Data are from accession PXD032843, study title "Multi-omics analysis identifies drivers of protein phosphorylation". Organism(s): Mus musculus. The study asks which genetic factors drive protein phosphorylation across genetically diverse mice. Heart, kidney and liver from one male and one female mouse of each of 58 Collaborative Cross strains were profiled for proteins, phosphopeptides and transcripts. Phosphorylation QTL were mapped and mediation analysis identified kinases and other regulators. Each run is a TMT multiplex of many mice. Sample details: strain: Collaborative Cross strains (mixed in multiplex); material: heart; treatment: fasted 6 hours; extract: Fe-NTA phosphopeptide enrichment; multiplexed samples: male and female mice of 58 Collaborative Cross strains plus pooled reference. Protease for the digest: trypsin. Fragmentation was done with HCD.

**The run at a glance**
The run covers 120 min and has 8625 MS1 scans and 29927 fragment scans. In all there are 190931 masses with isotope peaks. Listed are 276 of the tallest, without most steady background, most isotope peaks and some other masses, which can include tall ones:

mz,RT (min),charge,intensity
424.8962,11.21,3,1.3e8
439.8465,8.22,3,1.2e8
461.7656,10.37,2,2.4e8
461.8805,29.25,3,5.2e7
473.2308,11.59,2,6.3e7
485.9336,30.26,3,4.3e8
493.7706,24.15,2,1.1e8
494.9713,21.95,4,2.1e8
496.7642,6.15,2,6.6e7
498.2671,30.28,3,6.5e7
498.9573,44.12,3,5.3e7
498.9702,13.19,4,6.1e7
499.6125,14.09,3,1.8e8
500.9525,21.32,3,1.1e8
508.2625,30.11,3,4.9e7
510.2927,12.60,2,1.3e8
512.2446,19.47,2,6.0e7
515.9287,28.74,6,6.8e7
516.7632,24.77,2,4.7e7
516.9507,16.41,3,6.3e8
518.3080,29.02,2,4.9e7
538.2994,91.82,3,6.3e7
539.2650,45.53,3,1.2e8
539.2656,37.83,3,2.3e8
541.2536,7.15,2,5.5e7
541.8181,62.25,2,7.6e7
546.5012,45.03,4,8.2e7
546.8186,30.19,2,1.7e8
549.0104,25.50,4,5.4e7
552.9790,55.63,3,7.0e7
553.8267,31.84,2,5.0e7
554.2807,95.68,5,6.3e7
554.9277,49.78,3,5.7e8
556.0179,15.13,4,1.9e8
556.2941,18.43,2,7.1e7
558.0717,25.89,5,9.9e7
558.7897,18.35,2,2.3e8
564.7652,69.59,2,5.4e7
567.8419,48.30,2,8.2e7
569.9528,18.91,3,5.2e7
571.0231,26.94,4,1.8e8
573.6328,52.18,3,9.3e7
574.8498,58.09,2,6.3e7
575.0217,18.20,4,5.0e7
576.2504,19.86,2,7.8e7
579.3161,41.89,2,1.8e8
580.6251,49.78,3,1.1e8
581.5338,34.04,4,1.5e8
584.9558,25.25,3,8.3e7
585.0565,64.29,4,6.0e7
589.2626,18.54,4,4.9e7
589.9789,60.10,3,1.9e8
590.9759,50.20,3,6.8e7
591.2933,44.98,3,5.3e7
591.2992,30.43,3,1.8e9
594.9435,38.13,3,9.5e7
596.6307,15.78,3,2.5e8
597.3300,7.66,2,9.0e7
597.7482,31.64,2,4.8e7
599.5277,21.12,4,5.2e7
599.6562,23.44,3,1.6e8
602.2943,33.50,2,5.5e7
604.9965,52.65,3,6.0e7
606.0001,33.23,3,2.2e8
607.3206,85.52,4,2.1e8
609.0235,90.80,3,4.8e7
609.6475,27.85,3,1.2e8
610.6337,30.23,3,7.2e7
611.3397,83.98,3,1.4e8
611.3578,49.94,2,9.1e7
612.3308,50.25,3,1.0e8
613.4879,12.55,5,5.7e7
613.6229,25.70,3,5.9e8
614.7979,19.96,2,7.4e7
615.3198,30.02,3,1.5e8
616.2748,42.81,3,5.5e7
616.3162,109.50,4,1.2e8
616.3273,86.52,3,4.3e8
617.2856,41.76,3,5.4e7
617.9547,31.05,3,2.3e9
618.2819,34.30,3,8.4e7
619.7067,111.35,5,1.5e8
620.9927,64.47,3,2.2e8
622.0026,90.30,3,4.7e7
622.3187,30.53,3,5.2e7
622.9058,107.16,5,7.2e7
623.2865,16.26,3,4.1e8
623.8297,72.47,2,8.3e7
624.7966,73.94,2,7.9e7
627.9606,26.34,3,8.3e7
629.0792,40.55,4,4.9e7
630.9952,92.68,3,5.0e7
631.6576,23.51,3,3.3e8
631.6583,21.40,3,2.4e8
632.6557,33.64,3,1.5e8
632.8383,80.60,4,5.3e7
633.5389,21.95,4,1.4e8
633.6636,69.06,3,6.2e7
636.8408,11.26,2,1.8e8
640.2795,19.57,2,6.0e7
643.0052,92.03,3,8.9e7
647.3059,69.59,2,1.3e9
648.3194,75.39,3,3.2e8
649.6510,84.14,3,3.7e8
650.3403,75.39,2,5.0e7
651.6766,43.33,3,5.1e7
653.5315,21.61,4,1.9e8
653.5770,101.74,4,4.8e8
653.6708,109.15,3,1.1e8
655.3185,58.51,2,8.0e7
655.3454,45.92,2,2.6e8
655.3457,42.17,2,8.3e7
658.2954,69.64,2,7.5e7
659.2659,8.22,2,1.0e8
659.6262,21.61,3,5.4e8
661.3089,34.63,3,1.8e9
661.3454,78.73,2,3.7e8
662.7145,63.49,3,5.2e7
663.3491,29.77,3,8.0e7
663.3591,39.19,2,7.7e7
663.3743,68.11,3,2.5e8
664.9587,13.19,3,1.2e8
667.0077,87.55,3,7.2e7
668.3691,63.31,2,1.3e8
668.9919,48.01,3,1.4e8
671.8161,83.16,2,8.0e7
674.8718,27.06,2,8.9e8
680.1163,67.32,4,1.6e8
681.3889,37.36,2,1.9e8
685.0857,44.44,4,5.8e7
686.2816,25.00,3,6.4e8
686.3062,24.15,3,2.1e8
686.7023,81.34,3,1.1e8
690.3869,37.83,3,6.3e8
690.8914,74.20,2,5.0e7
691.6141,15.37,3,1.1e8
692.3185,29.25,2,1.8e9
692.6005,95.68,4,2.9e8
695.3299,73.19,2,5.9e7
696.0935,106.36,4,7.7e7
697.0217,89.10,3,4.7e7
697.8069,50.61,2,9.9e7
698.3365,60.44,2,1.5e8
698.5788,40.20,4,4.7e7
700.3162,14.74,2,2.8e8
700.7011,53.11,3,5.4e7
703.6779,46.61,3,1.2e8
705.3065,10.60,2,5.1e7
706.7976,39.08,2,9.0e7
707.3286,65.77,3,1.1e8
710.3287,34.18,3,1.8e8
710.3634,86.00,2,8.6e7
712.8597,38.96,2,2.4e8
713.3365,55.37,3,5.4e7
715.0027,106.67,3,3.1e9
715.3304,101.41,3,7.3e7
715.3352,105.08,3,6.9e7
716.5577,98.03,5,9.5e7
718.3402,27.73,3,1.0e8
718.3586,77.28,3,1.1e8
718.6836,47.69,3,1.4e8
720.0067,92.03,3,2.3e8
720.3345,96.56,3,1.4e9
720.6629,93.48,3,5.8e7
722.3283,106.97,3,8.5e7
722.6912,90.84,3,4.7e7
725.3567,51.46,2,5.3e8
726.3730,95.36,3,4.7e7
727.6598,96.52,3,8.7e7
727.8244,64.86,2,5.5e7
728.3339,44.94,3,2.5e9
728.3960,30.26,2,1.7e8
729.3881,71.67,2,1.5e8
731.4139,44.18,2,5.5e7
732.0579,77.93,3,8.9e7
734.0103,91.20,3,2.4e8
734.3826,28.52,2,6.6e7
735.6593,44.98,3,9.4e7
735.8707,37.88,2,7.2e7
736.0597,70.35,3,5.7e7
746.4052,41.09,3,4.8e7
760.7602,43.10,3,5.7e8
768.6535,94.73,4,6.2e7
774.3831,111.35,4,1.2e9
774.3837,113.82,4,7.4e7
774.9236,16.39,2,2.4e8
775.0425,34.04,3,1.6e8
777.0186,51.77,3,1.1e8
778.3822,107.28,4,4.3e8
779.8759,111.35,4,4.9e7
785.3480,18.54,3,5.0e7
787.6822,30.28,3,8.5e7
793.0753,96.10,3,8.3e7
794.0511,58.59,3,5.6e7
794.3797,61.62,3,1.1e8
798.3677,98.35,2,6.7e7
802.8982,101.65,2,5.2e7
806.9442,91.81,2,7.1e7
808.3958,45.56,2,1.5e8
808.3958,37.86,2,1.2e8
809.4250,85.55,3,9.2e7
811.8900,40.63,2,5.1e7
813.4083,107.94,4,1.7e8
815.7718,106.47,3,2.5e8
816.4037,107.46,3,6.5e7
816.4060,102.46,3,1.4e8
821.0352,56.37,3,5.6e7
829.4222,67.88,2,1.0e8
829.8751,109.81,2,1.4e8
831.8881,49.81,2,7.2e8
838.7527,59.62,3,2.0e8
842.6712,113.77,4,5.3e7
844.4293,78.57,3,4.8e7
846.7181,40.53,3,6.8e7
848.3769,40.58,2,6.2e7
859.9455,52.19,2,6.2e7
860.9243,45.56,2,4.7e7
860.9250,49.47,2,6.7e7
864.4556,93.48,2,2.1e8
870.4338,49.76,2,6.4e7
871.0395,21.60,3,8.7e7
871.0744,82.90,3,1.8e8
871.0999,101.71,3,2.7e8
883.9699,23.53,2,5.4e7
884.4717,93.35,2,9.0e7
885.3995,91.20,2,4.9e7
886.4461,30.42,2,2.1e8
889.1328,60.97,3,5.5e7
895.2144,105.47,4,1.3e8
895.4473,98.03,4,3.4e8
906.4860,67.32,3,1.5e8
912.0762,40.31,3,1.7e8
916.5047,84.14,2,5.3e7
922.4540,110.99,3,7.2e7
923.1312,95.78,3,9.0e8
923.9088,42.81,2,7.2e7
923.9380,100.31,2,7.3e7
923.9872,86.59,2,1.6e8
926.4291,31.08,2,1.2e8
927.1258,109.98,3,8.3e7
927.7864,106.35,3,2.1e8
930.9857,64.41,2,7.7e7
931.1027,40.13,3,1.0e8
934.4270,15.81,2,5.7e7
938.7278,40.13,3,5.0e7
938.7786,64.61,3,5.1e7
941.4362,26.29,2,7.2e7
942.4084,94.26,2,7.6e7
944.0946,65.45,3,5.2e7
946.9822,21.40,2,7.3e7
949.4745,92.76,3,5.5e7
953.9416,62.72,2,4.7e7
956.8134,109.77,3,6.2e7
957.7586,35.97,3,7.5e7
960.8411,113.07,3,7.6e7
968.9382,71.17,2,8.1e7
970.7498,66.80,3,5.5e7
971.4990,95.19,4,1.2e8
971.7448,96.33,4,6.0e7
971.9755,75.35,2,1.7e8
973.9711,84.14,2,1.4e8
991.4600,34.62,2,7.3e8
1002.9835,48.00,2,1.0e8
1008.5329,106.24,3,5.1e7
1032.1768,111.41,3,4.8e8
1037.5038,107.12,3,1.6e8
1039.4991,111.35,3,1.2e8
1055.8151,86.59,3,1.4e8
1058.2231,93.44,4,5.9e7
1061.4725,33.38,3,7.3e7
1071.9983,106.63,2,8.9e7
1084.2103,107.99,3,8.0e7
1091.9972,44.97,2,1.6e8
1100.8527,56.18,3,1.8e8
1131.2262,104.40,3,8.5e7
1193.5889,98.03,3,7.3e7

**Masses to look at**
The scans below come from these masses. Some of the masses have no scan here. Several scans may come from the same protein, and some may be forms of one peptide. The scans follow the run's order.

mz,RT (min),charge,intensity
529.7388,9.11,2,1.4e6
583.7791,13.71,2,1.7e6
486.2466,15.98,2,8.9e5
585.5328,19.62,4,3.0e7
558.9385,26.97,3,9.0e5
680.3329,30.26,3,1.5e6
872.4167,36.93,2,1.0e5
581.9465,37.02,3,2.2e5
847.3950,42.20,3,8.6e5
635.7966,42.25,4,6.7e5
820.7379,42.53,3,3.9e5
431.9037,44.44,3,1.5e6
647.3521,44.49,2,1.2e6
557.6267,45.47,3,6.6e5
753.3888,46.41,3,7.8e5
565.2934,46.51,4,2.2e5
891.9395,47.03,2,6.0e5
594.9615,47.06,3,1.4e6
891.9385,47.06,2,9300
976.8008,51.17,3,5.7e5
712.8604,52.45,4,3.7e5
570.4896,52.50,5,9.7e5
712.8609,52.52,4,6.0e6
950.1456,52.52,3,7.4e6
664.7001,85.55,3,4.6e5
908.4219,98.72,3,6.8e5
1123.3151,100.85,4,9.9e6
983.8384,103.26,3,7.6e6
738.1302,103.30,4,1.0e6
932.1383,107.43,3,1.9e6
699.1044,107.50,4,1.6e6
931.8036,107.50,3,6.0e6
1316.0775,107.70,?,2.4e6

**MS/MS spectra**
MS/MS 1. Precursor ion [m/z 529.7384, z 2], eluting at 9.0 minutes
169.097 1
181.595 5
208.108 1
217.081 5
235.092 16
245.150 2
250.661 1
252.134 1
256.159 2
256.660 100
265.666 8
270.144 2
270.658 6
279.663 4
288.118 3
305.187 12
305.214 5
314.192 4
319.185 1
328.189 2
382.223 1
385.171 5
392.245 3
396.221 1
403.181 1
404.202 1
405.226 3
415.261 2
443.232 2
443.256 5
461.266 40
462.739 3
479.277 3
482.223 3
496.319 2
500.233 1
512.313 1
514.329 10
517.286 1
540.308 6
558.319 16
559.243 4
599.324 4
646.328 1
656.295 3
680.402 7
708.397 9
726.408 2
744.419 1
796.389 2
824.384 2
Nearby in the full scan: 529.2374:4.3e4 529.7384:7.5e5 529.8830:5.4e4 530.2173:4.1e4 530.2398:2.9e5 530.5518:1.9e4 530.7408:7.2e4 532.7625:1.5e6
Fragment ions:
235.092: y(2) +TD
403.181: y(4) +PA
500.233: y(5) +P
392.245: b(1) +[TMTpro]-S
559.243: b(2) +S[Phospho]
656.295: b(3) +P
824.384: b(5) +PA
217.081: y(2)-H2O
288.118: y(3)-H2O
385.171: y(4)-H2O
482.223: y(5)-H2O
461.266: b(2)-H3PO4
558.319: b(3)-H3PO4
726.408: b(5)-H3PO4
796.389: a(5)
252.134: internal PAT-H2O
270.144: internal PAT
305.214: whole tag
Peptide call: [TMTpro]-SS[Phospho]PPATD
Confidence in the match: 98%

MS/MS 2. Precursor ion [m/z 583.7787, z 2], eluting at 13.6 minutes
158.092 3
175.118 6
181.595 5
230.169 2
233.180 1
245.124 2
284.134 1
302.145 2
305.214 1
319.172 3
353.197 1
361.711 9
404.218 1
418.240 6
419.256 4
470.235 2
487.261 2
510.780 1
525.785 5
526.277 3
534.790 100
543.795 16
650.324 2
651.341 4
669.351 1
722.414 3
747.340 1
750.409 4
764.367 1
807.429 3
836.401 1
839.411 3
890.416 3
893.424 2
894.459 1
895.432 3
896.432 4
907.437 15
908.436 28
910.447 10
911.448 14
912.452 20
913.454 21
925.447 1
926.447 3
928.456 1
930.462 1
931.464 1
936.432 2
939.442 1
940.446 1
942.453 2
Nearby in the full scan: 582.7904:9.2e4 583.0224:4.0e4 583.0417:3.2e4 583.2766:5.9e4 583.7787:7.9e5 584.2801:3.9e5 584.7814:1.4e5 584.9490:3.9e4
Fragment ions:
175.118: y(1) +R
319.172: y(3) +GS
418.240: y(4) +V
158.092: y(1)-NH3
245.124: y(2)-NH3
302.145: y(3)-NH3
487.261: y(5)-H3PO4
651.341: b(4)-H3PO4
750.409: b(5)-H3PO4
807.429: b(6)-H3PO4
894.459: b(7)-H3PO4
534.790: precursor-H3PO4(2+)
305.214: whole tag
Peptide call: [TMTpro]-YGGS[Phospho]VGSR
Confidence in the match: 40%

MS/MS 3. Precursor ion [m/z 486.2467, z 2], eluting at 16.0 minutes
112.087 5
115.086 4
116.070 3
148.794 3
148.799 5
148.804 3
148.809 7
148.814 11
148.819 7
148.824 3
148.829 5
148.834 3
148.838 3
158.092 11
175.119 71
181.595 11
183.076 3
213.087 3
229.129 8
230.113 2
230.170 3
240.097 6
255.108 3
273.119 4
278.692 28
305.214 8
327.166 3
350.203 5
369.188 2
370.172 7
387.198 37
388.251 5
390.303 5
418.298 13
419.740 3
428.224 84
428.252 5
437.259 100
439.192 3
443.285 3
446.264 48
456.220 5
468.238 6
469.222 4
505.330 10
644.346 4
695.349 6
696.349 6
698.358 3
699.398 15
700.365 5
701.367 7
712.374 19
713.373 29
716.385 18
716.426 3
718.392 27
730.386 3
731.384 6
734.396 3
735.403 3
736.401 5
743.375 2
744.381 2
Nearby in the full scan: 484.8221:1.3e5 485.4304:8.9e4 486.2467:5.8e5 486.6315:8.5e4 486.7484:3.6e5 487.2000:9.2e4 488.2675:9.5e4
Fragment ions: none made
Peptide call: unassigned

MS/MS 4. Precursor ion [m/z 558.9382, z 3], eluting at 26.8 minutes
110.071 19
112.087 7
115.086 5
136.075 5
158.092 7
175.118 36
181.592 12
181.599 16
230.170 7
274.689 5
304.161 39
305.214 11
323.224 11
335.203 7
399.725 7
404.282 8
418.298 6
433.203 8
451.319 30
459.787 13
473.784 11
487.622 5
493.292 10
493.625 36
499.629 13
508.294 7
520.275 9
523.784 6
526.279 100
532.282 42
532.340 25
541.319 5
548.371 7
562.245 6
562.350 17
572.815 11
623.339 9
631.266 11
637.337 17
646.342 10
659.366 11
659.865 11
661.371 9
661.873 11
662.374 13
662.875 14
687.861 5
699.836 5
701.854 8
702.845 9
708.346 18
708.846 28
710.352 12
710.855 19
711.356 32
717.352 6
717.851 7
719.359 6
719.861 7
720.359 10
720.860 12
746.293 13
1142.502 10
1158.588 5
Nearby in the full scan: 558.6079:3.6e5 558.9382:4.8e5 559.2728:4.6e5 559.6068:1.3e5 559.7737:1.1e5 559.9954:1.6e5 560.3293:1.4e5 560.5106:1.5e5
Fragment ions:
175.118: y(1) +R
304.161: y(2) +E
433.203: y(3) +E
562.245: y(4) +E
418.298: b(1) +[TMTpro]-I
562.350: b(3) +SG
473.784: b(6)(2+) +IRD
158.092: y(1)-NH3
631.266: y(5)-H3PO4
746.293: y(6)-H3PO4
508.294: b(7)-H3PO4(2+)
572.815: b(8)-H3PO4(2+)
637.337: b(9)-H3PO4(2+)
701.854: b(10)-H3PO4(2+)
526.279: precursor-H3PO4(3+)
112.087: imm. R-NH3
305.214: whole tag
Peptide call: [TMTpro]-ISGIRDS[Phospho]EEER
Confidence in the match: 99%

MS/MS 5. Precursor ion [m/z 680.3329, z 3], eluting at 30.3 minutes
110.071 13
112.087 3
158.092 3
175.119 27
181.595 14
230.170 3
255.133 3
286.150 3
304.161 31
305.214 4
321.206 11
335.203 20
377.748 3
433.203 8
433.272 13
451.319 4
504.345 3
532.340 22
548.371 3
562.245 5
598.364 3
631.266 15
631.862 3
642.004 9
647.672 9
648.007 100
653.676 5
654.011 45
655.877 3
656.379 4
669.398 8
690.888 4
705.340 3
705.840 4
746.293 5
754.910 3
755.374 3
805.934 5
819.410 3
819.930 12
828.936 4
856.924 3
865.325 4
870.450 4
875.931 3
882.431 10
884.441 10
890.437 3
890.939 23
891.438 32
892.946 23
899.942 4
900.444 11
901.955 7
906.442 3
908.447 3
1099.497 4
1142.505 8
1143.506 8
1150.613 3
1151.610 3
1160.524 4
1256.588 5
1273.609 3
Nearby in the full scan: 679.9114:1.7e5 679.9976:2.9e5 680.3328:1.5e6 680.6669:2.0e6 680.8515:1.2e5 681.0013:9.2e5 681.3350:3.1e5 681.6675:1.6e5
Relative to scan 4, this peptide measures about 364.18 Da heavier. The peaks in common include that scan's y(1), y(2), y(3) and y(4). Moved by the same mass, divided by the ion's charge: that scan's b(6)(2+) to 655.877 (b(9)(2+) here).
Fragment ions:
175.119: y(1) +R
304.161: y(2) +E
433.203: y(3) +E
562.245: y(4) +E
433.272: b(1) +[TMTpro]-Q
532.340: b(2) +V
669.398: b(3) +H
335.203: b(3)(2+)
598.364: b(8)(2+)
655.877: b(9)(2+) +D
158.092: y(1)-NH3
286.150: y(2)-H2O
631.266: y(5)-H3PO4
746.293: y(6)-H3PO4
705.340: y(12)-H3PO4(2+)
754.910: b(11)-H3PO4(2+)
504.345: a(2)
647.672: precursor-H3PO4(3+)
110.071: imm. H
112.087: imm. R-NH3
305.214: whole tag
656.379: b(9)(2+) isotope
705.840: y(12)-H3PO4(2+) isotope
Peptide call: [TMTpro]-QVHISGIRDS[Phospho]EEER
Confidence in the match: 99%

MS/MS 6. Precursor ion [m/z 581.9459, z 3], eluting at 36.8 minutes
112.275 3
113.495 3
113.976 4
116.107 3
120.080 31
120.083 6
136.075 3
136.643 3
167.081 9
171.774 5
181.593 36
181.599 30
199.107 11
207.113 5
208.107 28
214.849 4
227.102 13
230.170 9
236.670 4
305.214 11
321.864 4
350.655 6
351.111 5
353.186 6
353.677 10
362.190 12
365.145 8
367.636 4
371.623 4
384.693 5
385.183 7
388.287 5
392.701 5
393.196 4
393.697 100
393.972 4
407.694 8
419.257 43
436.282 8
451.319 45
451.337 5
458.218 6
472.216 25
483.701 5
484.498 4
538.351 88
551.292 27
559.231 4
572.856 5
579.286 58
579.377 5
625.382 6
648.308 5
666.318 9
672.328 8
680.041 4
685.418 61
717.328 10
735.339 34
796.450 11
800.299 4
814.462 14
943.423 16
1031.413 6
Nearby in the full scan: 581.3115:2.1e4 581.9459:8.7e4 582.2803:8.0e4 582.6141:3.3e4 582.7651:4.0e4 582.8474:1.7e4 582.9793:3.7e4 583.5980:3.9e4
Fragment ions:
451.319: y(1) +K[TMTpro]
538.351: y(2) +S
685.418: y(3) +F
814.462: y(4) +E
419.257: b(1) +[TMTpro]-N
579.286: b(2) +C[Carbamidomethyl]
666.318: b(3) +S
796.450: y(4)-H2O
648.308: b(3)-H2O
735.339: b(4)-H3PO4
551.292: a(2)
199.107: internal PE-CO
227.102: internal PE
120.080: imm. F
305.214: whole tag
Peptide call: [TMTpro]-NC[Carbamidomethyl]SS[Phospho]PEFSK[TMTpro]
Confidence in the match: 98%

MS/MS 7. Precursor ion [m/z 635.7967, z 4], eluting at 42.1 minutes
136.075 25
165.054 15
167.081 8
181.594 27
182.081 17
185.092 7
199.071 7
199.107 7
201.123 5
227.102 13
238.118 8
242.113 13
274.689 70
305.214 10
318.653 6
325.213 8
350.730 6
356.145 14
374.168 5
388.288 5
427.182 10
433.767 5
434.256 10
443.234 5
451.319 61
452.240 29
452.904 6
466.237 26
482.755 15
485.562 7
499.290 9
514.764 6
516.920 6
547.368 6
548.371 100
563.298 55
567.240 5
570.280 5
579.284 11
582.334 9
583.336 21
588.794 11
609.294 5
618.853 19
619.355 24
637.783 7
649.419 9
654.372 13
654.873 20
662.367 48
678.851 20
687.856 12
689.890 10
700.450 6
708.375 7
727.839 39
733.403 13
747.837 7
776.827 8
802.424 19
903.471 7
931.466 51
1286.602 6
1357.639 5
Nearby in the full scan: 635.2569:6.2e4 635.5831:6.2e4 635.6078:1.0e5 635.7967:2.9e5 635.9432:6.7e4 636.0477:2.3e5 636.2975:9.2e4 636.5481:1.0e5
Fragment ions:
451.319: y(1) +K[TMTpro]
548.371: y(2) +P
274.689: y(2)(2+)
649.419: y(3) +T
325.213: y(3)(2+)
434.256: b(1) +[TMTpro]-E
563.298: b(2) +E
662.367: b(3) +V
733.403: b(4) +A
570.280: y(8)-NH3(2+)
802.424: b(5)-H3PO4
931.466: b(6)-H3PO4
1286.602: b(9)-H3PO4
1357.639: b(10)-H3PO4
199.107: internal PT
227.102: internal EP
356.145: internal EPE
427.182: internal PEEA
305.214: whole tag
Peptide call: [TMTpro]-EEVAS[Phospho]EPEEAAS[Phospho]PTTPK[TMTpro]
Confidence in the match: 95%
Alternatives: [TMTpro]-EEVAS[Phospho]EPEEAASPT[Phospho]TPK[TMTpro] (5%)

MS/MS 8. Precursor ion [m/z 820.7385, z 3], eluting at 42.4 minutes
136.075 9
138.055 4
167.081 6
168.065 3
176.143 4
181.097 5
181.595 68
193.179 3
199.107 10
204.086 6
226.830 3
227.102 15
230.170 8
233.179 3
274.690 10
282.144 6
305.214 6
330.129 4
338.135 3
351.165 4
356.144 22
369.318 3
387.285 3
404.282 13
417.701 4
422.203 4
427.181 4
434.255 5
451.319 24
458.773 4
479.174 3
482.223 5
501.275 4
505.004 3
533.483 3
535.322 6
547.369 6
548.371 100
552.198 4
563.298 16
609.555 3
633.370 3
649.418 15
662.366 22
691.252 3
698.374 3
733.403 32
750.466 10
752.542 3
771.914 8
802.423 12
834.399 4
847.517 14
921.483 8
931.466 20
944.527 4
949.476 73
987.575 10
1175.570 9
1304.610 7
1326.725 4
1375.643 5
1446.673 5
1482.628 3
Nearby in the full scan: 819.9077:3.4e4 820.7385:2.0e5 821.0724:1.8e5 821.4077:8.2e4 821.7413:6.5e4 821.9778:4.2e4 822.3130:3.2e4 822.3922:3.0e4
Relative to scan 7, this peptide measures about 79.96 Da lighter. Shared peaks include that scan's b(1), b(2), b(3), b(4), y(1), y(2), y(2)(2+) and y(3).
Fragment ions:
451.319: y(1) +K[TMTpro]
548.371: y(2) +P
274.690: y(2)(2+)
649.418: y(3) +T
750.466: y(4) +T
847.517: y(5) +P
434.255: b(1) +[TMTpro]-E
563.298: b(2) +E
662.366: b(3) +V
733.403: b(4) +A
949.476: b(6) +SE
1175.570: b(8) +PE
1304.610: b(9) +E
1375.643: b(10) +A
458.773: y(6)-H3PO4(2+)
987.575: y(7)-H3PO4
802.423: b(5)-H2O
931.466: b(6)-H2O
921.483: a(6)
181.097: internal PT-H2O
199.107: internal PT
227.102: internal EP
330.129: internal EEA
338.135: internal EPE-H2O
356.144: internal EPE
427.181: internal PEEA
305.214: whole tag
Peptide call: [TMTpro]-EEVASEPEEAAS[Phospho]PTTPK[TMTpro]
Confidence in the match: 99%

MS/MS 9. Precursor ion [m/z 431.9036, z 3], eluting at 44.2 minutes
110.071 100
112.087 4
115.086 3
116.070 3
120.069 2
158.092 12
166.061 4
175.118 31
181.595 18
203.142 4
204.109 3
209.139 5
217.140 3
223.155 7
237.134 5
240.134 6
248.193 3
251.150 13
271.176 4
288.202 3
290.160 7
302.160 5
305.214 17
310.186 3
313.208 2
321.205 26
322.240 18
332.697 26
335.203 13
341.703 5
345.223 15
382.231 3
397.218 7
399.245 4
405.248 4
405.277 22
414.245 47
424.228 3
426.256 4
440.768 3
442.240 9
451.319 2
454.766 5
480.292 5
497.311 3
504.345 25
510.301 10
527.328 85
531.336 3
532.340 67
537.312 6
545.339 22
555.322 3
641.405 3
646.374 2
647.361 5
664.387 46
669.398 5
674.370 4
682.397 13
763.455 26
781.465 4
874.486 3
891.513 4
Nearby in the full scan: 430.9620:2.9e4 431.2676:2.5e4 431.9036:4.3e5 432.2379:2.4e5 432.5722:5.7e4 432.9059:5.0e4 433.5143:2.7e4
Against scan 5, the neutral mass is about 745.29 Da lighter. The peaks in common include that scan's b(2), b(3), b(3)(2+) and y(1).
Fragment ions:
175.118: y(1) +R
288.202: y(2) +I
345.223: y(3) +G
532.340: b(2) +[TMTpro]-QV
669.398: b(3) +H
335.203: b(3)(2+)
158.092: y(1)-NH3
271.176: y(2)-NH3
414.245: y(4)-H3PO4
527.328: y(5)-H3PO4
664.387: y(6)-H3PO4
332.697: y(6)-H3PO4(2+)
763.455: y(7)-H3PO4
382.231: y(7)-H3PO4(2+)
426.256: b(5)-H3PO4(2+)
454.766: b(6)-H3PO4(2+)
405.277: a(1)
504.345: a(2)
641.405: a(3)
399.245: precursor-H3PO4(3+)
209.139: internal VH-CO
223.155: internal HI-CO
237.134: internal VH
251.150: internal HI
110.071: imm. H
112.087: imm. R-NH3
305.214: whole tag
Peptide call: [TMTpro]-QVHIS[Phospho]GIR
Confidence in the match: 99%

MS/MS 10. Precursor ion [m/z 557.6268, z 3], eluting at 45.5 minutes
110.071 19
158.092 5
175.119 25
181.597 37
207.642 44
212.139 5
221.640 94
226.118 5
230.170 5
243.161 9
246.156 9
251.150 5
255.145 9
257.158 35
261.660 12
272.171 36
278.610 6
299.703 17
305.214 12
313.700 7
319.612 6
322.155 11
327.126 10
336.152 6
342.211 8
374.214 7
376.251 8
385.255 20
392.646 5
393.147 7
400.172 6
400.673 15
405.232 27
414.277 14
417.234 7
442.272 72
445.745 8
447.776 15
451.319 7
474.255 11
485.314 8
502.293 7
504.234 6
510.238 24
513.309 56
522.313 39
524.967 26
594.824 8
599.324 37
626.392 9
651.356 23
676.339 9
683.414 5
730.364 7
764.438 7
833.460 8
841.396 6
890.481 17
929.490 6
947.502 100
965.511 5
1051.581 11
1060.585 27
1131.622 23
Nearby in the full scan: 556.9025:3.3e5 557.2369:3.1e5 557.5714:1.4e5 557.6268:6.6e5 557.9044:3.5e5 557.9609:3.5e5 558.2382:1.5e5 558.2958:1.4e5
Fragment ions:
175.119: y(1) +R
272.171: y(2) +P
385.255: y(3) +L
522.313: y(4) +H
261.660: y(4)(2+)
651.356: y(5) +E
764.438: y(6) +L
442.272: b(1) +[TMTpro]-H
221.640: b(1)(2+)
513.309: b(2) +A
257.158: b(2)(2+)
626.392: b(3) +L
313.700: b(3)(2+)
683.414: b(4) +G
342.211: b(4)(2+)
158.092: y(1)-NH3
255.145: y(2)-NH3
374.214: y(6)-NH3(2+)
833.460: y(7)-H3PO4
417.234: y(7)-H3PO4(2+)
890.481: y(8)-H3PO4
445.745: y(8)-H3PO4(2+)
947.502: y(9)-H3PO4
474.255: y(9)-H3PO4(2+)
1060.585: y(10)-H3PO4
1131.622: y(11)-H3PO4
405.232: b(6)-H3PO4(2+)
1051.581: b(8)-H3PO4
594.824: b(9)-H3PO4(2+)
414.277: a(1)
485.314: a(2)
524.967: precursor-H3PO4(3+)
251.150: internal HL
110.071: imm. H
305.214: whole tag
Peptide call: [TMTpro]-HALGGS[Phospho]LEHLPR
Confidence in the match: 99%

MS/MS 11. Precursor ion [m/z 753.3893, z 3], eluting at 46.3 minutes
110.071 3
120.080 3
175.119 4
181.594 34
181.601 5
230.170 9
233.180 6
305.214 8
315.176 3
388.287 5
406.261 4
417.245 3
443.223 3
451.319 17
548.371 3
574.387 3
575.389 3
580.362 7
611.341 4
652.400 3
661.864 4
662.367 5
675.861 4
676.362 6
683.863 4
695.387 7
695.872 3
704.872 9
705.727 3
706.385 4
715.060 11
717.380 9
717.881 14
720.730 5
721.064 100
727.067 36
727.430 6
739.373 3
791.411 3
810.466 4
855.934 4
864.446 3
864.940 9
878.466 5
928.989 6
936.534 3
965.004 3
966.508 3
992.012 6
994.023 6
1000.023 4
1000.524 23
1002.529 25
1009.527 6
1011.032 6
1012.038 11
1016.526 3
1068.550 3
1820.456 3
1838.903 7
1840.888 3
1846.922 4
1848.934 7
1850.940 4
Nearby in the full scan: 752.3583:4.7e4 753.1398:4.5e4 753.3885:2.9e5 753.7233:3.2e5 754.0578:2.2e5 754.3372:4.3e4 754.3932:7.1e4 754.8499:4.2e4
Fragment ions:
451.319: y(1) +K[TMTpro]
580.362: y(2) +E
727.430: y(3) +F
406.261: b(1) +[TMTpro]-T
695.387: b(4) +TST
936.534: b(6) +LQ
611.341: b(8)(2+) +RE
675.861: b(9)(2+) +E
810.466: y(4)-H3PO4
1068.550: y(6)-H3PO4
717.380: b(10)-H3PO4(2+)
720.730: precursor-H3PO4(3+)
120.080: imm. F
305.214: whole tag
676.362: b(9)(2+) isotope
717.881: b(10)-H3PO4(2+) isotope
Peptide call: [TMTpro]-TTSTLQREET[Phospho]FEK[TMTpro]
Confidence in the match: 90%

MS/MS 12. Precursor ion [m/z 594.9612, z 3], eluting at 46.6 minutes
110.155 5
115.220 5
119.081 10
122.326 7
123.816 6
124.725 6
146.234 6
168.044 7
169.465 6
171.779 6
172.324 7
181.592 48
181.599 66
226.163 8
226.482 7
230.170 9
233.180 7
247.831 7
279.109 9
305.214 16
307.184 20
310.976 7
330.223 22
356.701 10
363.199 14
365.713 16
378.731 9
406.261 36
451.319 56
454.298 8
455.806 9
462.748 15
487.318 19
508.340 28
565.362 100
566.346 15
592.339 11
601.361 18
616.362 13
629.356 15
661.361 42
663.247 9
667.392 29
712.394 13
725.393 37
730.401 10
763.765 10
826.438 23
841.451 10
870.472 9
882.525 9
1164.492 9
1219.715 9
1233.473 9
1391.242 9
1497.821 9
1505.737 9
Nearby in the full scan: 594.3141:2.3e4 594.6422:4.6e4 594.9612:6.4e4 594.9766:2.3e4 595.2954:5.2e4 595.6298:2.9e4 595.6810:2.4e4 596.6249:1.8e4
Fragment ions:
451.319: y(1) +K[TMTpro]
226.163: y(1)(2+)
508.340: y(2) +G
565.362: y(3) +G
725.393: y(4) +C[Carbamidomethyl]
363.199: y(4)(2+)
826.438: y(5) +T
406.261: b(1) +[TMTpro]-T
592.339: b(2) +W
661.361: b(3)-H3PO4
305.214: whole tag
Peptide call: [TMTpro]-TWS[Phospho]PTTC[Carbamidomethyl]GGK[TMTpro]
Confidence in the match: 98%

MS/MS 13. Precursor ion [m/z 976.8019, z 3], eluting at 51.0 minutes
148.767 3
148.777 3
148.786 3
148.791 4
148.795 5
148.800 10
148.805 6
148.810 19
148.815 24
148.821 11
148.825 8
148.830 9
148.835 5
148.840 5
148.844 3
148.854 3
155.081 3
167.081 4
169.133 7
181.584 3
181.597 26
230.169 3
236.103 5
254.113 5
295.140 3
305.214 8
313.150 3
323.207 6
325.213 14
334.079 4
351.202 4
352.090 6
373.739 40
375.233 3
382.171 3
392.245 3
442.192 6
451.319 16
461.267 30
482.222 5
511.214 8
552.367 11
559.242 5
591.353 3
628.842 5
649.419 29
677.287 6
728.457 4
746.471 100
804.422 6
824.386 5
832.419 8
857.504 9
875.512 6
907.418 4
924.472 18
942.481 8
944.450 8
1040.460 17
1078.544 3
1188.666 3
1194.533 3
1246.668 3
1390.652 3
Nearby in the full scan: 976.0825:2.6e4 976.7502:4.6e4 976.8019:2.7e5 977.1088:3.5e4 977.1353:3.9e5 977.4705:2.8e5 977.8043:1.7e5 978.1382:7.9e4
Relative to scan 1, the neutral mass is about 1869.92 Da heavier. The peaks in common include scan 1's b(1), b(2) and b(5).
Fragment ions:
451.319: y(1) +K[TMTpro]
552.367: y(2) +T
649.419: y(3) +P
325.213: y(3)(2+)
746.471: y(4) +P
373.739: y(4)(2+)
875.512: y(5) +E
392.245: b(1) +[TMTpro]-S
559.242: b(2) +S[Phospho]
824.386: b(5) +PPA
1040.460: b(7) +TD
1194.533: b(9) +PG
1390.652: b(11) +PV
728.457: y(4)-H2O
857.504: y(5)-H2O
628.842: y(9)-H3PO4(2+)
461.267: b(2)-H3PO4
907.418: b(6)-H2O
942.481: b(7)-H3PO4
155.081: internal PG
295.140: internal PSQ-H2O
313.150: internal PSQ
334.079: internal PSS[Phospho]-H2O
351.202: internal PGPV
352.090: internal PSS[Phospho]
442.192: internal PSQE
482.222: internal PPATD
305.214: whole tag
Peptide call: [TMTpro]-SS[Phospho]PPATDPGPVPSS[Phospho]PSQEPPTK[TMTpro]
Confidence in the match: 75%
Alternatives: [TMTpro]-SS[Phospho]PPATDPGPVPSSPS[Phospho]QEPPTK[TMTpro] (15%); [TMTpro]-SS[Phospho]PPATDPGPVPS[Phospho]SPSQEPPTK[TMTpro] (5%)

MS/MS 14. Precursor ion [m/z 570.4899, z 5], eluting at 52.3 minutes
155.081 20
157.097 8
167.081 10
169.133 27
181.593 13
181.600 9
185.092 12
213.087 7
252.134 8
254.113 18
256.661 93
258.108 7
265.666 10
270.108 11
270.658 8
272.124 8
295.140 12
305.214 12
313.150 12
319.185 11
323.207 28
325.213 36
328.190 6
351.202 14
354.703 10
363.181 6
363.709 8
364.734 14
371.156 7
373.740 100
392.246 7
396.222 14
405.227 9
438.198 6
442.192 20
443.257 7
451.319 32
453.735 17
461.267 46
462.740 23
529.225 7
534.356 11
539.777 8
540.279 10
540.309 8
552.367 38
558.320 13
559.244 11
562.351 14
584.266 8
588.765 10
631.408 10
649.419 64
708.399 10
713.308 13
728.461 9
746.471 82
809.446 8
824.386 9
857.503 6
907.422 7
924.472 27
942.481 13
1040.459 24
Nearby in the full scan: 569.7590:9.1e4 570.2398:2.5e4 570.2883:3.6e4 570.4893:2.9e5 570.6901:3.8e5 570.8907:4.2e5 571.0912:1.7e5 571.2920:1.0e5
Compared with scan 1, this peptide measures about 1789.95 Da heavier. Shared peaks include scan 1's b(1), b(2) and b(5).
Fragment ions:
451.319: y(1) +K[TMTpro]
552.367: y(2) +T
649.419: y(3) +P
325.213: y(3)(2+)
746.471: y(4) +P
373.740: y(4)(2+)
392.246: b(1) +[TMTpro]-S
559.244: b(2) +S[Phospho]
824.386: b(5) +PPA
1040.459: b(7) +TD
534.356: y(2)-H2O
631.408: y(3)-H2O
728.461: y(4)-H2O
364.734: y(4)-H2O(2+)
857.503: y(5)-H2O
461.267: b(2)-H3PO4
558.320: b(3)-H3PO4
907.422: b(6)-H2O
942.481: b(7)-H3PO4
155.081: internal PG
157.097: internal PS-CO
167.081: internal PS-H2O
185.092: internal PS
213.087: internal DP
252.134: internal PGP
254.113: internal PSS-H2O
258.108: internal QE
270.108: internal DPG
272.124: internal PSS
295.140: internal PSQ-H2O
313.150: internal PSQ
351.202: internal PGPV
371.156: internal TDPG
442.192: internal PSQE
584.266: internal PSSPSQ
305.214: whole tag
Peptide call: [TMTpro]-SS[Phospho]PPATDPGPVPSSPSQEPPTK[TMTpro]
Confidence in the match: 90%

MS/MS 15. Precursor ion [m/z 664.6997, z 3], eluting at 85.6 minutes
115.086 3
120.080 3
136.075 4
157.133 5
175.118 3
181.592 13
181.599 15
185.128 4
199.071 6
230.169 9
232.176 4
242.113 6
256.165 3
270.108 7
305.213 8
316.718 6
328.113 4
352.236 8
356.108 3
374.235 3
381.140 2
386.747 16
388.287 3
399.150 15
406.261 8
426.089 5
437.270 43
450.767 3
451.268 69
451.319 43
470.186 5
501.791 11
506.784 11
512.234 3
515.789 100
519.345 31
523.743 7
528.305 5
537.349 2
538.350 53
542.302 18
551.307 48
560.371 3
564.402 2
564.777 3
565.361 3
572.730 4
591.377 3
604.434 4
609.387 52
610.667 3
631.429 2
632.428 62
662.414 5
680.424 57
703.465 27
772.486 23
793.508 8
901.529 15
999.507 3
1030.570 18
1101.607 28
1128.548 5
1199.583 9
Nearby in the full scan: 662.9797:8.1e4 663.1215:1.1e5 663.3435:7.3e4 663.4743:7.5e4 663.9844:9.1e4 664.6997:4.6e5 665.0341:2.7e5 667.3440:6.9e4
Fragment ions:
451.319: y(1) +K[TMTpro]
538.350: y(2) +S
609.387: y(3) +A
680.424: y(4) +A
793.508: y(5) +I
406.261: b(1) +[TMTpro]-T
519.345: b(2) +L
632.428: b(3) +L
703.465: b(4) +A
999.507: b(6) +S[Phospho]E
1128.548: b(7) +E
1199.583: b(8) +A
591.377: y(3)-H2O
662.414: y(4)-H2O
772.486: b(5)-H3PO4
901.529: b(6)-H3PO4
1030.570: b(7)-H3PO4
1101.607: b(8)-H3PO4
604.434: a(3)
157.133: internal LA-CO
185.128: internal LA
256.165: internal AIA
426.089: internal S[Phospho]EE
305.213: whole tag
Peptide call: [TMTpro]-TLLAS[Phospho]EEAIAASK[TMTpro]
Confidence in the match: 99%

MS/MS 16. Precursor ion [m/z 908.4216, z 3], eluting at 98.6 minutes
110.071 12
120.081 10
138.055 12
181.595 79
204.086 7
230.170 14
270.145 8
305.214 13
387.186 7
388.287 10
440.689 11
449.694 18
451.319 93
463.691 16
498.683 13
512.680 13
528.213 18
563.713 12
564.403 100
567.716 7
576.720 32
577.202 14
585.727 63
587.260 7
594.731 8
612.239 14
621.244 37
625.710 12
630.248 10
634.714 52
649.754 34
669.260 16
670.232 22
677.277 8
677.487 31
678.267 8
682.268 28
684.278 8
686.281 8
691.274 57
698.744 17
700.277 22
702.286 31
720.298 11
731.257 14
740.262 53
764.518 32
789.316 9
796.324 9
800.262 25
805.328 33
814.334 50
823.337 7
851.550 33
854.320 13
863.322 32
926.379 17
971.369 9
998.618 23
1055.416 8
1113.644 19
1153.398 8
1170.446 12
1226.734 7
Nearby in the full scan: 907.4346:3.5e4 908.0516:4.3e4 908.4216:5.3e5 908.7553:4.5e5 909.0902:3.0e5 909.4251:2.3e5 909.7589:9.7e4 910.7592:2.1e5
Fragment ions: none made
Peptide call: not identified

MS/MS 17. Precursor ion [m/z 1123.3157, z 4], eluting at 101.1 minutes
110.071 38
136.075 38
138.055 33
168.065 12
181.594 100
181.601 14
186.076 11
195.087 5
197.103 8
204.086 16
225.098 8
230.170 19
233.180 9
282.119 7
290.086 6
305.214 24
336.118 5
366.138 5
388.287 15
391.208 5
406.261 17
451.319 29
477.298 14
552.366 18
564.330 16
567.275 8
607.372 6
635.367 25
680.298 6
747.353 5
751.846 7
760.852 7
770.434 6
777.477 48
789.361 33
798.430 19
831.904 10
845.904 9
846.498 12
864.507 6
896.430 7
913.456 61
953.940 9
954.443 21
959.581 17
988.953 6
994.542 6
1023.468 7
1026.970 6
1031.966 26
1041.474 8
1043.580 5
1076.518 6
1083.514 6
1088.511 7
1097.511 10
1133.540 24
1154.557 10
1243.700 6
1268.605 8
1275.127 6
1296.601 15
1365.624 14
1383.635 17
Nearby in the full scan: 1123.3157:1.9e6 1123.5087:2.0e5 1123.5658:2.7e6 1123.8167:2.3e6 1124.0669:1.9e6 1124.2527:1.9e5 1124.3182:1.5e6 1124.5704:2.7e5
Fragment ions:
451.319: y(1) +K[TMTpro]
552.366: y(2) +T
777.477: y(4) +PQ
406.261: b(1) +[TMTpro]-T
477.298: b(2) +A
564.330: b(3) +S
635.367: b(4) +A
798.430: b(5) +Y
913.456: b(6) +D
1076.518: b(7) +Y
1133.540: b(8) +G
1296.601: b(9) +Y
1383.635: b(10) +S
760.852: b(11)(2+) +H
789.361: b(12)(2+) +G
845.904: b(13)(2+) +L
896.430: b(14)(2+) +T
953.940: b(15)(2+) +D
1097.511: b(18)(2+) +SSL
1275.127: b(21)(2+) +LLE
846.498: y(5)-H3PO4
959.581: y(6)-H3PO4
1043.580: y(13)-H3PO4(2+)
1243.700: y(17)-H3PO4(2+)
1365.624: b(10)-H2O
751.846: b(11)-H2O(2+)
1031.966: b(17)-H2O(2+)
1088.511: b(18)-H2O(2+)
607.372: a(4)
770.434: a(5)
1268.605: a(9)
195.087: internal HG
197.103: internal SH-CO
225.098: internal SH
282.119: internal SHG
336.118: internal DYG
110.071: imm. H
136.075: imm. Y
305.214: whole tag
Peptide call: [TMTpro]-TASAYDYGYSHGLTDSSLLLEDYSSK[TMTpro]LS[Phospho]PQTK[TMTpro]
Confidence in the match: 75%
Alternatives: [TMTpro]-TASAYDYGYSHGLTDSS[Phospho]LLLEDYSSK[TMTpro]LSPQTK[TMTpro] (5%); [TMTpro]-TASAYDYGYSHGLTDSSLLLEDYS[Phospho]SK[TMTpro]LSPQTK[TMTpro] (5%); [TMTpro]-TASAYDYGYSHGLTDSSLLLEDYSS[Phospho]K[TMTpro]LSPQTK[TMTpro] (5%)

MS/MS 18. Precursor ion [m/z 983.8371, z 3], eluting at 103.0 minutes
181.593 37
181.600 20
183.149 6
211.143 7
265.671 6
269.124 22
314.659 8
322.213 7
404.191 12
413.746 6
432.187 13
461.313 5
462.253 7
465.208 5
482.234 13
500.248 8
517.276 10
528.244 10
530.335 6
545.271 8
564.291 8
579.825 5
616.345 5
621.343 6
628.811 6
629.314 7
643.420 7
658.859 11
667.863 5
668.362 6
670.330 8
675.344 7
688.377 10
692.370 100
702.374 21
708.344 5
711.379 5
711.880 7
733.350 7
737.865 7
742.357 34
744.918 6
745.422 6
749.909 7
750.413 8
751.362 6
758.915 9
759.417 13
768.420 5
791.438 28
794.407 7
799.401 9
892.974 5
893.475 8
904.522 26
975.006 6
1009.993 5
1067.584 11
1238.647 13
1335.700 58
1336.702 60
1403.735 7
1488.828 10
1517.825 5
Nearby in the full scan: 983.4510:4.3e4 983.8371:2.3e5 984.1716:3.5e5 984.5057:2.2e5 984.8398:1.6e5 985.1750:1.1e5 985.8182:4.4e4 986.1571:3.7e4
Fragment ions:
482.234: y(4)
692.370: y(6) +PI
791.438: y(7) +V
904.522: y(8) +L
1067.584: y(9) +Y
1238.647: y(11) +GN
1335.700: y(12) +P
461.313: b(1) +[TMTpro]-R
314.659: b(2)(2+) +S[Phospho]
564.291: b(7)(2+)
628.811: b(8)(2+) +E
751.362: b(11)(2+) +TGS
465.208: y(4)-NH3
675.344: y(6)-NH3
530.335: b(2)-H3PO4
265.671: b(2)-H3PO4(2+)
643.420: b(3)-H3PO4
322.213: b(3)-H3PO4(2+)
462.253: b(5)-H2O(2+)
579.825: b(8)-H3PO4(2+)
670.330: b(9)-H2O(2+)
658.859: b(10)-H3PO4(2+)
1403.735: b(11)-H3PO4
702.374: b(11)-H3PO4(2+)
742.357: b(11)-H2O(2+)
758.915: b(12)-H3PO4(2+)
892.974: b(15)-H3PO4(2+)
183.149: internal LP-CO
211.143: internal LP
269.124: internal PGN
432.187: internal PGNY
545.271: internal PGNYL
629.314: b(8)(2+) isotope
759.417: b(12)-H3PO4(2+) isotope
893.475: b(15)-H3PO4(2+) isotope
1336.702: y(12) isotope
Peptide call: [TMTpro]-RS[Phospho]LLSGEETGSLPGNYLVPIYSGR
Confidence in the match: 98%

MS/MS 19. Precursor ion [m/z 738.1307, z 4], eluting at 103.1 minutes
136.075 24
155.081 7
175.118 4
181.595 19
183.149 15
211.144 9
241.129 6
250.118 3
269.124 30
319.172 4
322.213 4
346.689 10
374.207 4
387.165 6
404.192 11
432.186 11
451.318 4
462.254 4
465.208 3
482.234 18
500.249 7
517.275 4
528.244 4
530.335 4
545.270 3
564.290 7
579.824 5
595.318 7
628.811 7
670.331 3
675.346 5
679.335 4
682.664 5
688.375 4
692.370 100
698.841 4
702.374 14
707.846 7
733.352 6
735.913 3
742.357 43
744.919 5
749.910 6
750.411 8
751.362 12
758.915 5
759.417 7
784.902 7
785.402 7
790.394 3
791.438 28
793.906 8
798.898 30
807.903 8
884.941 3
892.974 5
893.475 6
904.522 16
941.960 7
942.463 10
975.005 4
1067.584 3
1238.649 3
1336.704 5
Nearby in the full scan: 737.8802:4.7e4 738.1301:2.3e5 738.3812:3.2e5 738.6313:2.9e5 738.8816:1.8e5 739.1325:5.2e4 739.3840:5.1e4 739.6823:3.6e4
The same neutral mass as scan 18, at another charge and at about the same time. The peaks in common include scan 18's b(8)(2+), b(11)(2+), y(4), y(6), y(7), y(8), y(9) and y(11).
Fragment ions:
175.118: y(1) +R
319.172: y(3) +SG
482.234: y(4) +Y
595.318: y(5) +I
692.370: y(6) +P
346.689: y(6)(2+)
791.438: y(7) +V
904.522: y(8) +L
1067.584: y(9) +Y
1238.649: y(11) +GN
564.290: b(7)(2+)
628.811: b(8)(2+) +E
679.335: b(9)(2+) +T
707.846: b(10)(2+) +G
751.362: b(11)(2+) +S
807.903: b(12)(2+) +L
884.941: b(14)(2+) +PG
941.960: b(15)(2+) +N
465.208: y(4)-NH3
675.346: y(6)-NH3
530.335: b(2)-H3PO4
322.213: b(3)-H3PO4(2+)
462.254: b(5)-H2O(2+)
579.824: b(8)-H3PO4(2+)
670.331: b(9)-H2O(2+)
698.841: b(10)-H2O(2+)
702.374: b(11)-H3PO4(2+)
742.357: b(11)-H2O(2+)
758.915: b(12)-H3PO4(2+)
798.898: b(12)-H2O(2+)
892.974: b(15)-H3PO4(2+)
155.081: internal PG
183.149: internal LP-CO
211.144: internal LP
269.124: internal PGN
374.207: internal PIY
432.186: internal PGNY
545.270: internal PGNYL
136.075: imm. Y
759.417: b(12)-H3PO4(2+) isotope
893.475: b(15)-H3PO4(2+) isotope
942.463: b(15)(2+) isotope
Peptide call: [TMTpro]-RS[Phospho]LLSGEETGSLPGNYLVPIYSGR
Confidence in the match: 80%
Alternatives: [TMTpro]-RSLLS[Phospho]GEETGSLPGNYLVPIYSGR (15%)

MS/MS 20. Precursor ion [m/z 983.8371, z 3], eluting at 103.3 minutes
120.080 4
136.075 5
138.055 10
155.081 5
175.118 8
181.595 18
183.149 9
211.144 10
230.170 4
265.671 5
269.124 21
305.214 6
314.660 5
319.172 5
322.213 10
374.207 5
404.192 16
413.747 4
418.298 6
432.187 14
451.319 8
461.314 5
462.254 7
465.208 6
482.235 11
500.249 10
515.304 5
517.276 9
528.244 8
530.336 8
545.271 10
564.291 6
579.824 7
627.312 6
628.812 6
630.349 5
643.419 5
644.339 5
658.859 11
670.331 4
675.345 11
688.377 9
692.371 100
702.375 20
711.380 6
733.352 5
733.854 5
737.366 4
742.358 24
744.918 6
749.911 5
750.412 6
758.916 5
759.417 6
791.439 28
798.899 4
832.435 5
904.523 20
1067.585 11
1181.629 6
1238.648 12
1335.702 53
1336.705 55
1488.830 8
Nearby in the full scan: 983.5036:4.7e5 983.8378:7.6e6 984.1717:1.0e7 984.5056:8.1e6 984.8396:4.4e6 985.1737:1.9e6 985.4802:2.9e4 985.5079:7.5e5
The same precursor as scan 18 and at about the same time. Recurring here: that scan's b(8)(2+), y(4), y(6), y(7), y(8), y(9), y(11) and y(12).
Fragment ions:
175.118: y(1) +R
319.172: y(3) +SG
482.235: y(4) +Y
692.371: y(6) +PI
791.439: y(7) +V
904.523: y(8) +L
1067.585: y(9) +Y
1181.629: y(10) +N
1238.648: y(11) +G
1335.702: y(12) +P
461.314: b(1) +[TMTpro]-R
314.660: b(2)(2+) +S[Phospho]
564.291: b(7)(2+)
628.812: b(8)(2+) +E
465.208: y(4)-NH3
675.345: y(6)-NH3
530.336: b(2)-H3PO4
265.671: b(2)-H3PO4(2+)
643.419: b(3)-H3PO4
322.213: b(3)-H3PO4(2+)
462.254: b(5)-H2O(2+)
515.304: b(7)-H3PO4(2+)
579.824: b(8)-H3PO4(2+)
630.349: b(9)-H3PO4(2+)
670.331: b(9)-H2O(2+)
658.859: b(10)-H3PO4(2+)
702.375: b(11)-H3PO4(2+)
742.358: b(11)-H2O(2+)
758.916: b(12)-H3PO4(2+)
798.899: b(12)-H2O(2+)
155.081: internal PG
183.149: internal LP-CO
211.144: internal LP
269.124: internal PGN
374.207: internal PIY
432.187: internal PGNY
545.271: internal PGNYL
644.339: internal PGNYLV
136.075: imm. Y
305.214: whole tag
759.417: b(12)-H3PO4(2+) isotope
1336.705: y(12) isotope
Peptide call: [TMTpro]-RS[Phospho]LLSGEETGSLPGNYLVPIYSGR
Confidence in the match: 99%

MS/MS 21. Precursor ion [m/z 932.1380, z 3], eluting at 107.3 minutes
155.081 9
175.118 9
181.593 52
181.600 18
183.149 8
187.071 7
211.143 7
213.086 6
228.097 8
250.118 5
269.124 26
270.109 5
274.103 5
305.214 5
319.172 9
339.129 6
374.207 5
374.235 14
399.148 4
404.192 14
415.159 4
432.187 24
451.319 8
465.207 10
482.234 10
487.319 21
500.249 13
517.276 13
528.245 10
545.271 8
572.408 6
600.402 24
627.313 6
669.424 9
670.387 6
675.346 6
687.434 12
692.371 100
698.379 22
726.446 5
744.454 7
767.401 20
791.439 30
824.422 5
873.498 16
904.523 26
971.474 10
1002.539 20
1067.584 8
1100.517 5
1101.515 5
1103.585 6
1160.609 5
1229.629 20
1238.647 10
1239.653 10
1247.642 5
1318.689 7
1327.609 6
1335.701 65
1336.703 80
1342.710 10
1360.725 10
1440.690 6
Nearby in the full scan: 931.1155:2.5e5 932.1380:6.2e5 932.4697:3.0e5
Fragment ions:
175.118: y(1) +R
319.172: y(3) +SG
482.234: y(4) +Y
692.371: y(6) +PI
791.439: y(7) +V
904.523: y(8) +L
1067.584: y(9) +Y
1238.647: y(11) +GN
1335.701: y(12) +P
698.379: b(3) +[TMTpro]-S[Phospho]LL
971.474: b(6) +SGE
1100.517: b(7) +E
465.207: y(4)-NH3
675.346: y(6)-NH3
487.319: b(2)-H3PO4
600.402: b(3)-H3PO4
687.434: b(4)-H3PO4
767.401: b(4)-H2O
744.454: b(5)-H3PO4
824.422: b(5)-H2O
873.498: b(6)-H3PO4
1002.539: b(7)-H3PO4
1103.585: b(8)-H3PO4
1160.609: b(9)-H3PO4
1247.642: b(10)-H3PO4
1327.609: b(10)-H2O
1360.725: b(11)-H3PO4
1440.690: b(11)-H2O
670.387: a(3)
155.081: internal PG
183.149: internal LP-CO
187.071: internal GE
211.143: internal LP
269.124: internal PGN
274.103: internal SGE
374.207: internal PIY
432.187: internal PGNY
545.271: internal PGNYL
305.214: whole tag
1101.515: b(7) isotope
1239.653: y(11) isotope
1336.703: y(12) isotope
Peptide call: [TMTpro]-S[Phospho]LLSGEETGSLPGNYLVPIYSGR selected as M+1
Confidence in the match: 99%

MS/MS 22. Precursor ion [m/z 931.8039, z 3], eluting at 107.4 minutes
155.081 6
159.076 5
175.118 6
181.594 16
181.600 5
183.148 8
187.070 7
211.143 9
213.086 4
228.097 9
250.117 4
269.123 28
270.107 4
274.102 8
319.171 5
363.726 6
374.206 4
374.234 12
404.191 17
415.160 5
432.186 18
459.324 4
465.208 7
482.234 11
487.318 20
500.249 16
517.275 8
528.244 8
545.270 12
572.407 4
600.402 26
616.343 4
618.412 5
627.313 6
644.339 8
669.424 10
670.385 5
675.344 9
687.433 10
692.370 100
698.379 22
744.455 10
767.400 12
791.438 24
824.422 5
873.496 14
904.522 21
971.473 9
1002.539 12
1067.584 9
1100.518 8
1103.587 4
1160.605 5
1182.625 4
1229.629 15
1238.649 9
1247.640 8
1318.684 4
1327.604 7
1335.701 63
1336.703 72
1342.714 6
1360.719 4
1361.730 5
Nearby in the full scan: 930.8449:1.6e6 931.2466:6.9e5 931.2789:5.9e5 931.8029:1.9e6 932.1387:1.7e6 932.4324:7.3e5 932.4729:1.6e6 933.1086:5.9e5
Against scan 18, the neutral mass is about 156.10 Da lighter. The peaks in common include that scan's y(4), y(6), y(7), y(8), y(9), y(11) and y(12).
Fragment ions:
175.118: y(1) +R
319.171: y(3) +SG
482.234: y(4) +Y
692.370: y(6) +PI
791.438: y(7) +V
904.522: y(8) +L
1067.584: y(9) +Y
1238.649: y(11) +GN
1335.701: y(12) +P
698.379: b(3) +[TMTpro]-S[Phospho]LL
971.473: b(6) +SGE
1100.518: b(7) +E
465.208: y(4)-NH3
675.344: y(6)-NH3
1318.684: y(12)-NH3
487.318: b(2)-H3PO4
600.402: b(3)-H3PO4
687.433: b(4)-H3PO4
767.400: b(4)-H2O
744.455: b(5)-H3PO4
824.422: b(5)-H2O
873.496: b(6)-H3PO4
1002.539: b(7)-H3PO4
1103.587: b(8)-H3PO4
1160.605: b(9)-H3PO4
1247.640: b(10)-H3PO4
1327.604: b(10)-H2O
1360.719: b(11)-H3PO4
670.385: a(3)
155.081: internal PG
159.076: internal TG
183.148: internal LP-CO
187.070: internal GE
211.143: internal LP
269.123: internal PGN
274.102: internal SGE
374.206: internal PIY
432.186: internal PGNY
545.270: internal PGNYL
644.339: internal PGNYLV
1336.703: y(12) isotope
1361.730: b(11)-H3PO4 isotope
Peptide call: [TMTpro]-S[Phospho]LLSGEETGSLPGNYLVPIYSGR
Confidence in the match: 99%

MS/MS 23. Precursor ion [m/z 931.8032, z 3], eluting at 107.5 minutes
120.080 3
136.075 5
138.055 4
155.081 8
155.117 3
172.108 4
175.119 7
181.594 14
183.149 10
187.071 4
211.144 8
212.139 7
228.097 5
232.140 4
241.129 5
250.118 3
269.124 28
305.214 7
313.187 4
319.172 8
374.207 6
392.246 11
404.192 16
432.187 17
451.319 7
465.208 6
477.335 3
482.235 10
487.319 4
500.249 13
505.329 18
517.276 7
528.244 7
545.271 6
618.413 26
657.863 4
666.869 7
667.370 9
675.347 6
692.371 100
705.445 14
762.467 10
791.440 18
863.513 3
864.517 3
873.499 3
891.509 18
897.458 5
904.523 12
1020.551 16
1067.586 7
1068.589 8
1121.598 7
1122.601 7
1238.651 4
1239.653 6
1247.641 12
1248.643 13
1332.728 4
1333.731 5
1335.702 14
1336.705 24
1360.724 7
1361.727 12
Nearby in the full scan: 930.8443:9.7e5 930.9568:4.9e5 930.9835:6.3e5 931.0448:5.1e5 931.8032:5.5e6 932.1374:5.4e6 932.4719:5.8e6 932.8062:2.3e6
The same precursor as scan 22 and at about the same time. A modification may sit on another residue here, which would move the fragments between the two sites. The peaks in common include that scan's y(3), y(4), y(6), y(7), y(8), y(9), y(11) and y(12).
Fragment ions:
175.119: y(1) +R
232.140: y(2) +G
319.172: y(3) +S
482.235: y(4) +Y
692.371: y(6) +PI
791.440: y(7) +V
904.523: y(8) +L
1067.586: y(9) +Y
1238.651: y(11) +GN
1335.702: y(12) +P
392.246: b(1) +[TMTpro]-S
505.329: b(2) +L
618.413: b(3) +L
705.445: b(4) +S
762.467: b(5) +G
891.509: b(6) +E
1020.551: b(7) +E
1121.598: b(8) +T
465.208: y(4)-NH3
675.347: y(6)-NH3
487.319: b(2)-H2O
873.499: b(6)-H2O
1247.641: b(10)-H3PO4
1360.724: b(11)-H3PO4
477.335: a(2)
863.513: a(6)
155.081: internal PG
183.149: internal LP-CO
187.071: internal GE
211.144: internal LP
269.124: internal PGN
374.207: internal PIY
432.187: internal PGNY
545.271: internal PGNYL
136.075: imm. Y
305.214: whole tag
864.517: a(6) isotope
1068.589: y(9) isotope
1122.601: b(8) isotope
1248.643: b(10)-H3PO4 isotope
1361.727: b(11)-H3PO4 isotope
Peptide call: [TMTpro]-SLLSGEETGS[Phospho]LPGNYLVPIYSGR
Confidence in the match: 98%

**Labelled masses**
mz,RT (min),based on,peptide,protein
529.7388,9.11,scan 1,[TMTpro]-SS[Phospho]PPATD,Ubxn1
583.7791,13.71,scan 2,[TMTpro]-YGGS[Phospho]VGSR (only a guess),"Ubxn1, if the peptide is right"
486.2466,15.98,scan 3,not assigned,-
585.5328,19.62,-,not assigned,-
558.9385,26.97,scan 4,[TMTpro]-ISGIRDS[Phospho]EEER,Myom1
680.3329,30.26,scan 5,[TMTpro]-QVHISGIRDS[Phospho]EEER,Myom1
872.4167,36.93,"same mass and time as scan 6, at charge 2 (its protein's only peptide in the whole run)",[TMTpro]-NC[Carbamidomethyl]SS[Phospho]PEFSK[TMTpro],Cpne1 (rests on one peptide)
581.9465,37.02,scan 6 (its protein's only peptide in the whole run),[TMTpro]-NC[Carbamidomethyl]SS[Phospho]PEFSK[TMTpro],Cpne1 (rests on one peptide)
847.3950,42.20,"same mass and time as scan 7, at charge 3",[TMTpro]-EEVAS[Phospho]EPEEAAS[Phospho]PTTPK[TMTpro] (site uncertain),Nop56
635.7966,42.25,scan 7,[TMTpro]-EEVAS[Phospho]EPEEAAS[Phospho]PTTPK[TMTpro] (site uncertain),Nop56
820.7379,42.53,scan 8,[TMTpro]-EEVASEPEEAAS[Phospho]PTTPK[TMTpro],Nop56
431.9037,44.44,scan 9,[TMTpro]-QVHIS[Phospho]GIR,Myom1
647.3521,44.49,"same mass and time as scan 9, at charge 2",[TMTpro]-QVHIS[Phospho]GIR,Myom1
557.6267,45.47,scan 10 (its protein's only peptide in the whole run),[TMTpro]-HALGGS[Phospho]LEHLPR,Ccdc85a (rests on one peptide)
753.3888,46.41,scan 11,[TMTpro]-TTSTLQREET[Phospho]FEK[TMTpro],Myom1
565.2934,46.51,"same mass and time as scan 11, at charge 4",[TMTpro]-TTSTLQREET[Phospho]FEK[TMTpro],Myom1
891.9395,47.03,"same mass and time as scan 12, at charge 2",[TMTpro]-TWS[Phospho]PTTC[Carbamidomethyl]GGK[TMTpro],Shb
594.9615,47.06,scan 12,[TMTpro]-TWS[Phospho]PTTC[Carbamidomethyl]GGK[TMTpro],Shb
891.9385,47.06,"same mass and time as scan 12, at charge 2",[TMTpro]-TWS[Phospho]PTTC[Carbamidomethyl]GGK[TMTpro],Shb
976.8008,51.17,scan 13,[TMTpro]-SS[Phospho]PPATDPGPVPSS[Phospho]PSQEPPTK[TMTpro] (site uncertain),Ubxn1
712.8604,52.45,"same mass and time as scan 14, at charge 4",[TMTpro]-SS[Phospho]PPATDPGPVPSSPSQEPPTK[TMTpro],Ubxn1
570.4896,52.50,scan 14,[TMTpro]-SS[Phospho]PPATDPGPVPSSPSQEPPTK[TMTpro],Ubxn1
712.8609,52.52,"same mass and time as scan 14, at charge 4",[TMTpro]-SS[Phospho]PPATDPGPVPSSPSQEPPTK[TMTpro],Ubxn1
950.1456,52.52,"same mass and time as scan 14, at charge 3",[TMTpro]-SS[Phospho]PPATDPGPVPSSPSQEPPTK[TMTpro],Ubxn1
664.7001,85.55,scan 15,[TMTpro]-TLLAS[Phospho]EEAIAASK[TMTpro],Myom1
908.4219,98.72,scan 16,not assigned,-
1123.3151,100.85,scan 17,[TMTpro]-TASAYDYGYSHGLTDSSLLLEDYSSK[TMTpro]LS[Phospho]PQTK[TMTpro] (site uncertain),Myom1
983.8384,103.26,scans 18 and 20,[TMTpro]-RS[Phospho]LLSGEETGSLPGNYLVPIYSGR,Myom1
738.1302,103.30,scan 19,[TMTpro]-RS[Phospho]LLSGEETGSLPGNYLVPIYSGR (site uncertain),Myom1
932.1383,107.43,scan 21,[TMTpro]-S[Phospho]LLSGEETGSLPGNYLVPIYSGR selected as M+1,Myom1
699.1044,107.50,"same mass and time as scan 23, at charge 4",[TMTpro]-SLLSGEETGS[Phospho]LPGNYLVPIYSGR,Myom1
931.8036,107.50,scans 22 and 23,[TMTpro]-S[Phospho]LLSGEETGSLPGNYLVPIYSGR,Myom1
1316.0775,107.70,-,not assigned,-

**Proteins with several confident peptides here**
- Scans 1, 13 and 14: 2 peptides of UBX domain-containing protein 1 (Ubxn1, Q922Y1). These scans cover residues 187-208 of its 297 residues. Scan 2 may belong here too.
- Scans 4, 5, 9, 11, 15, 17, 18, 19, 20, 21, 22 and 23: 8 peptides of Myomesin-1 (Myom1, Q62234). These scans cover residues 97-128, 132-169, 181-193 and 207-219 of its 1667 residues.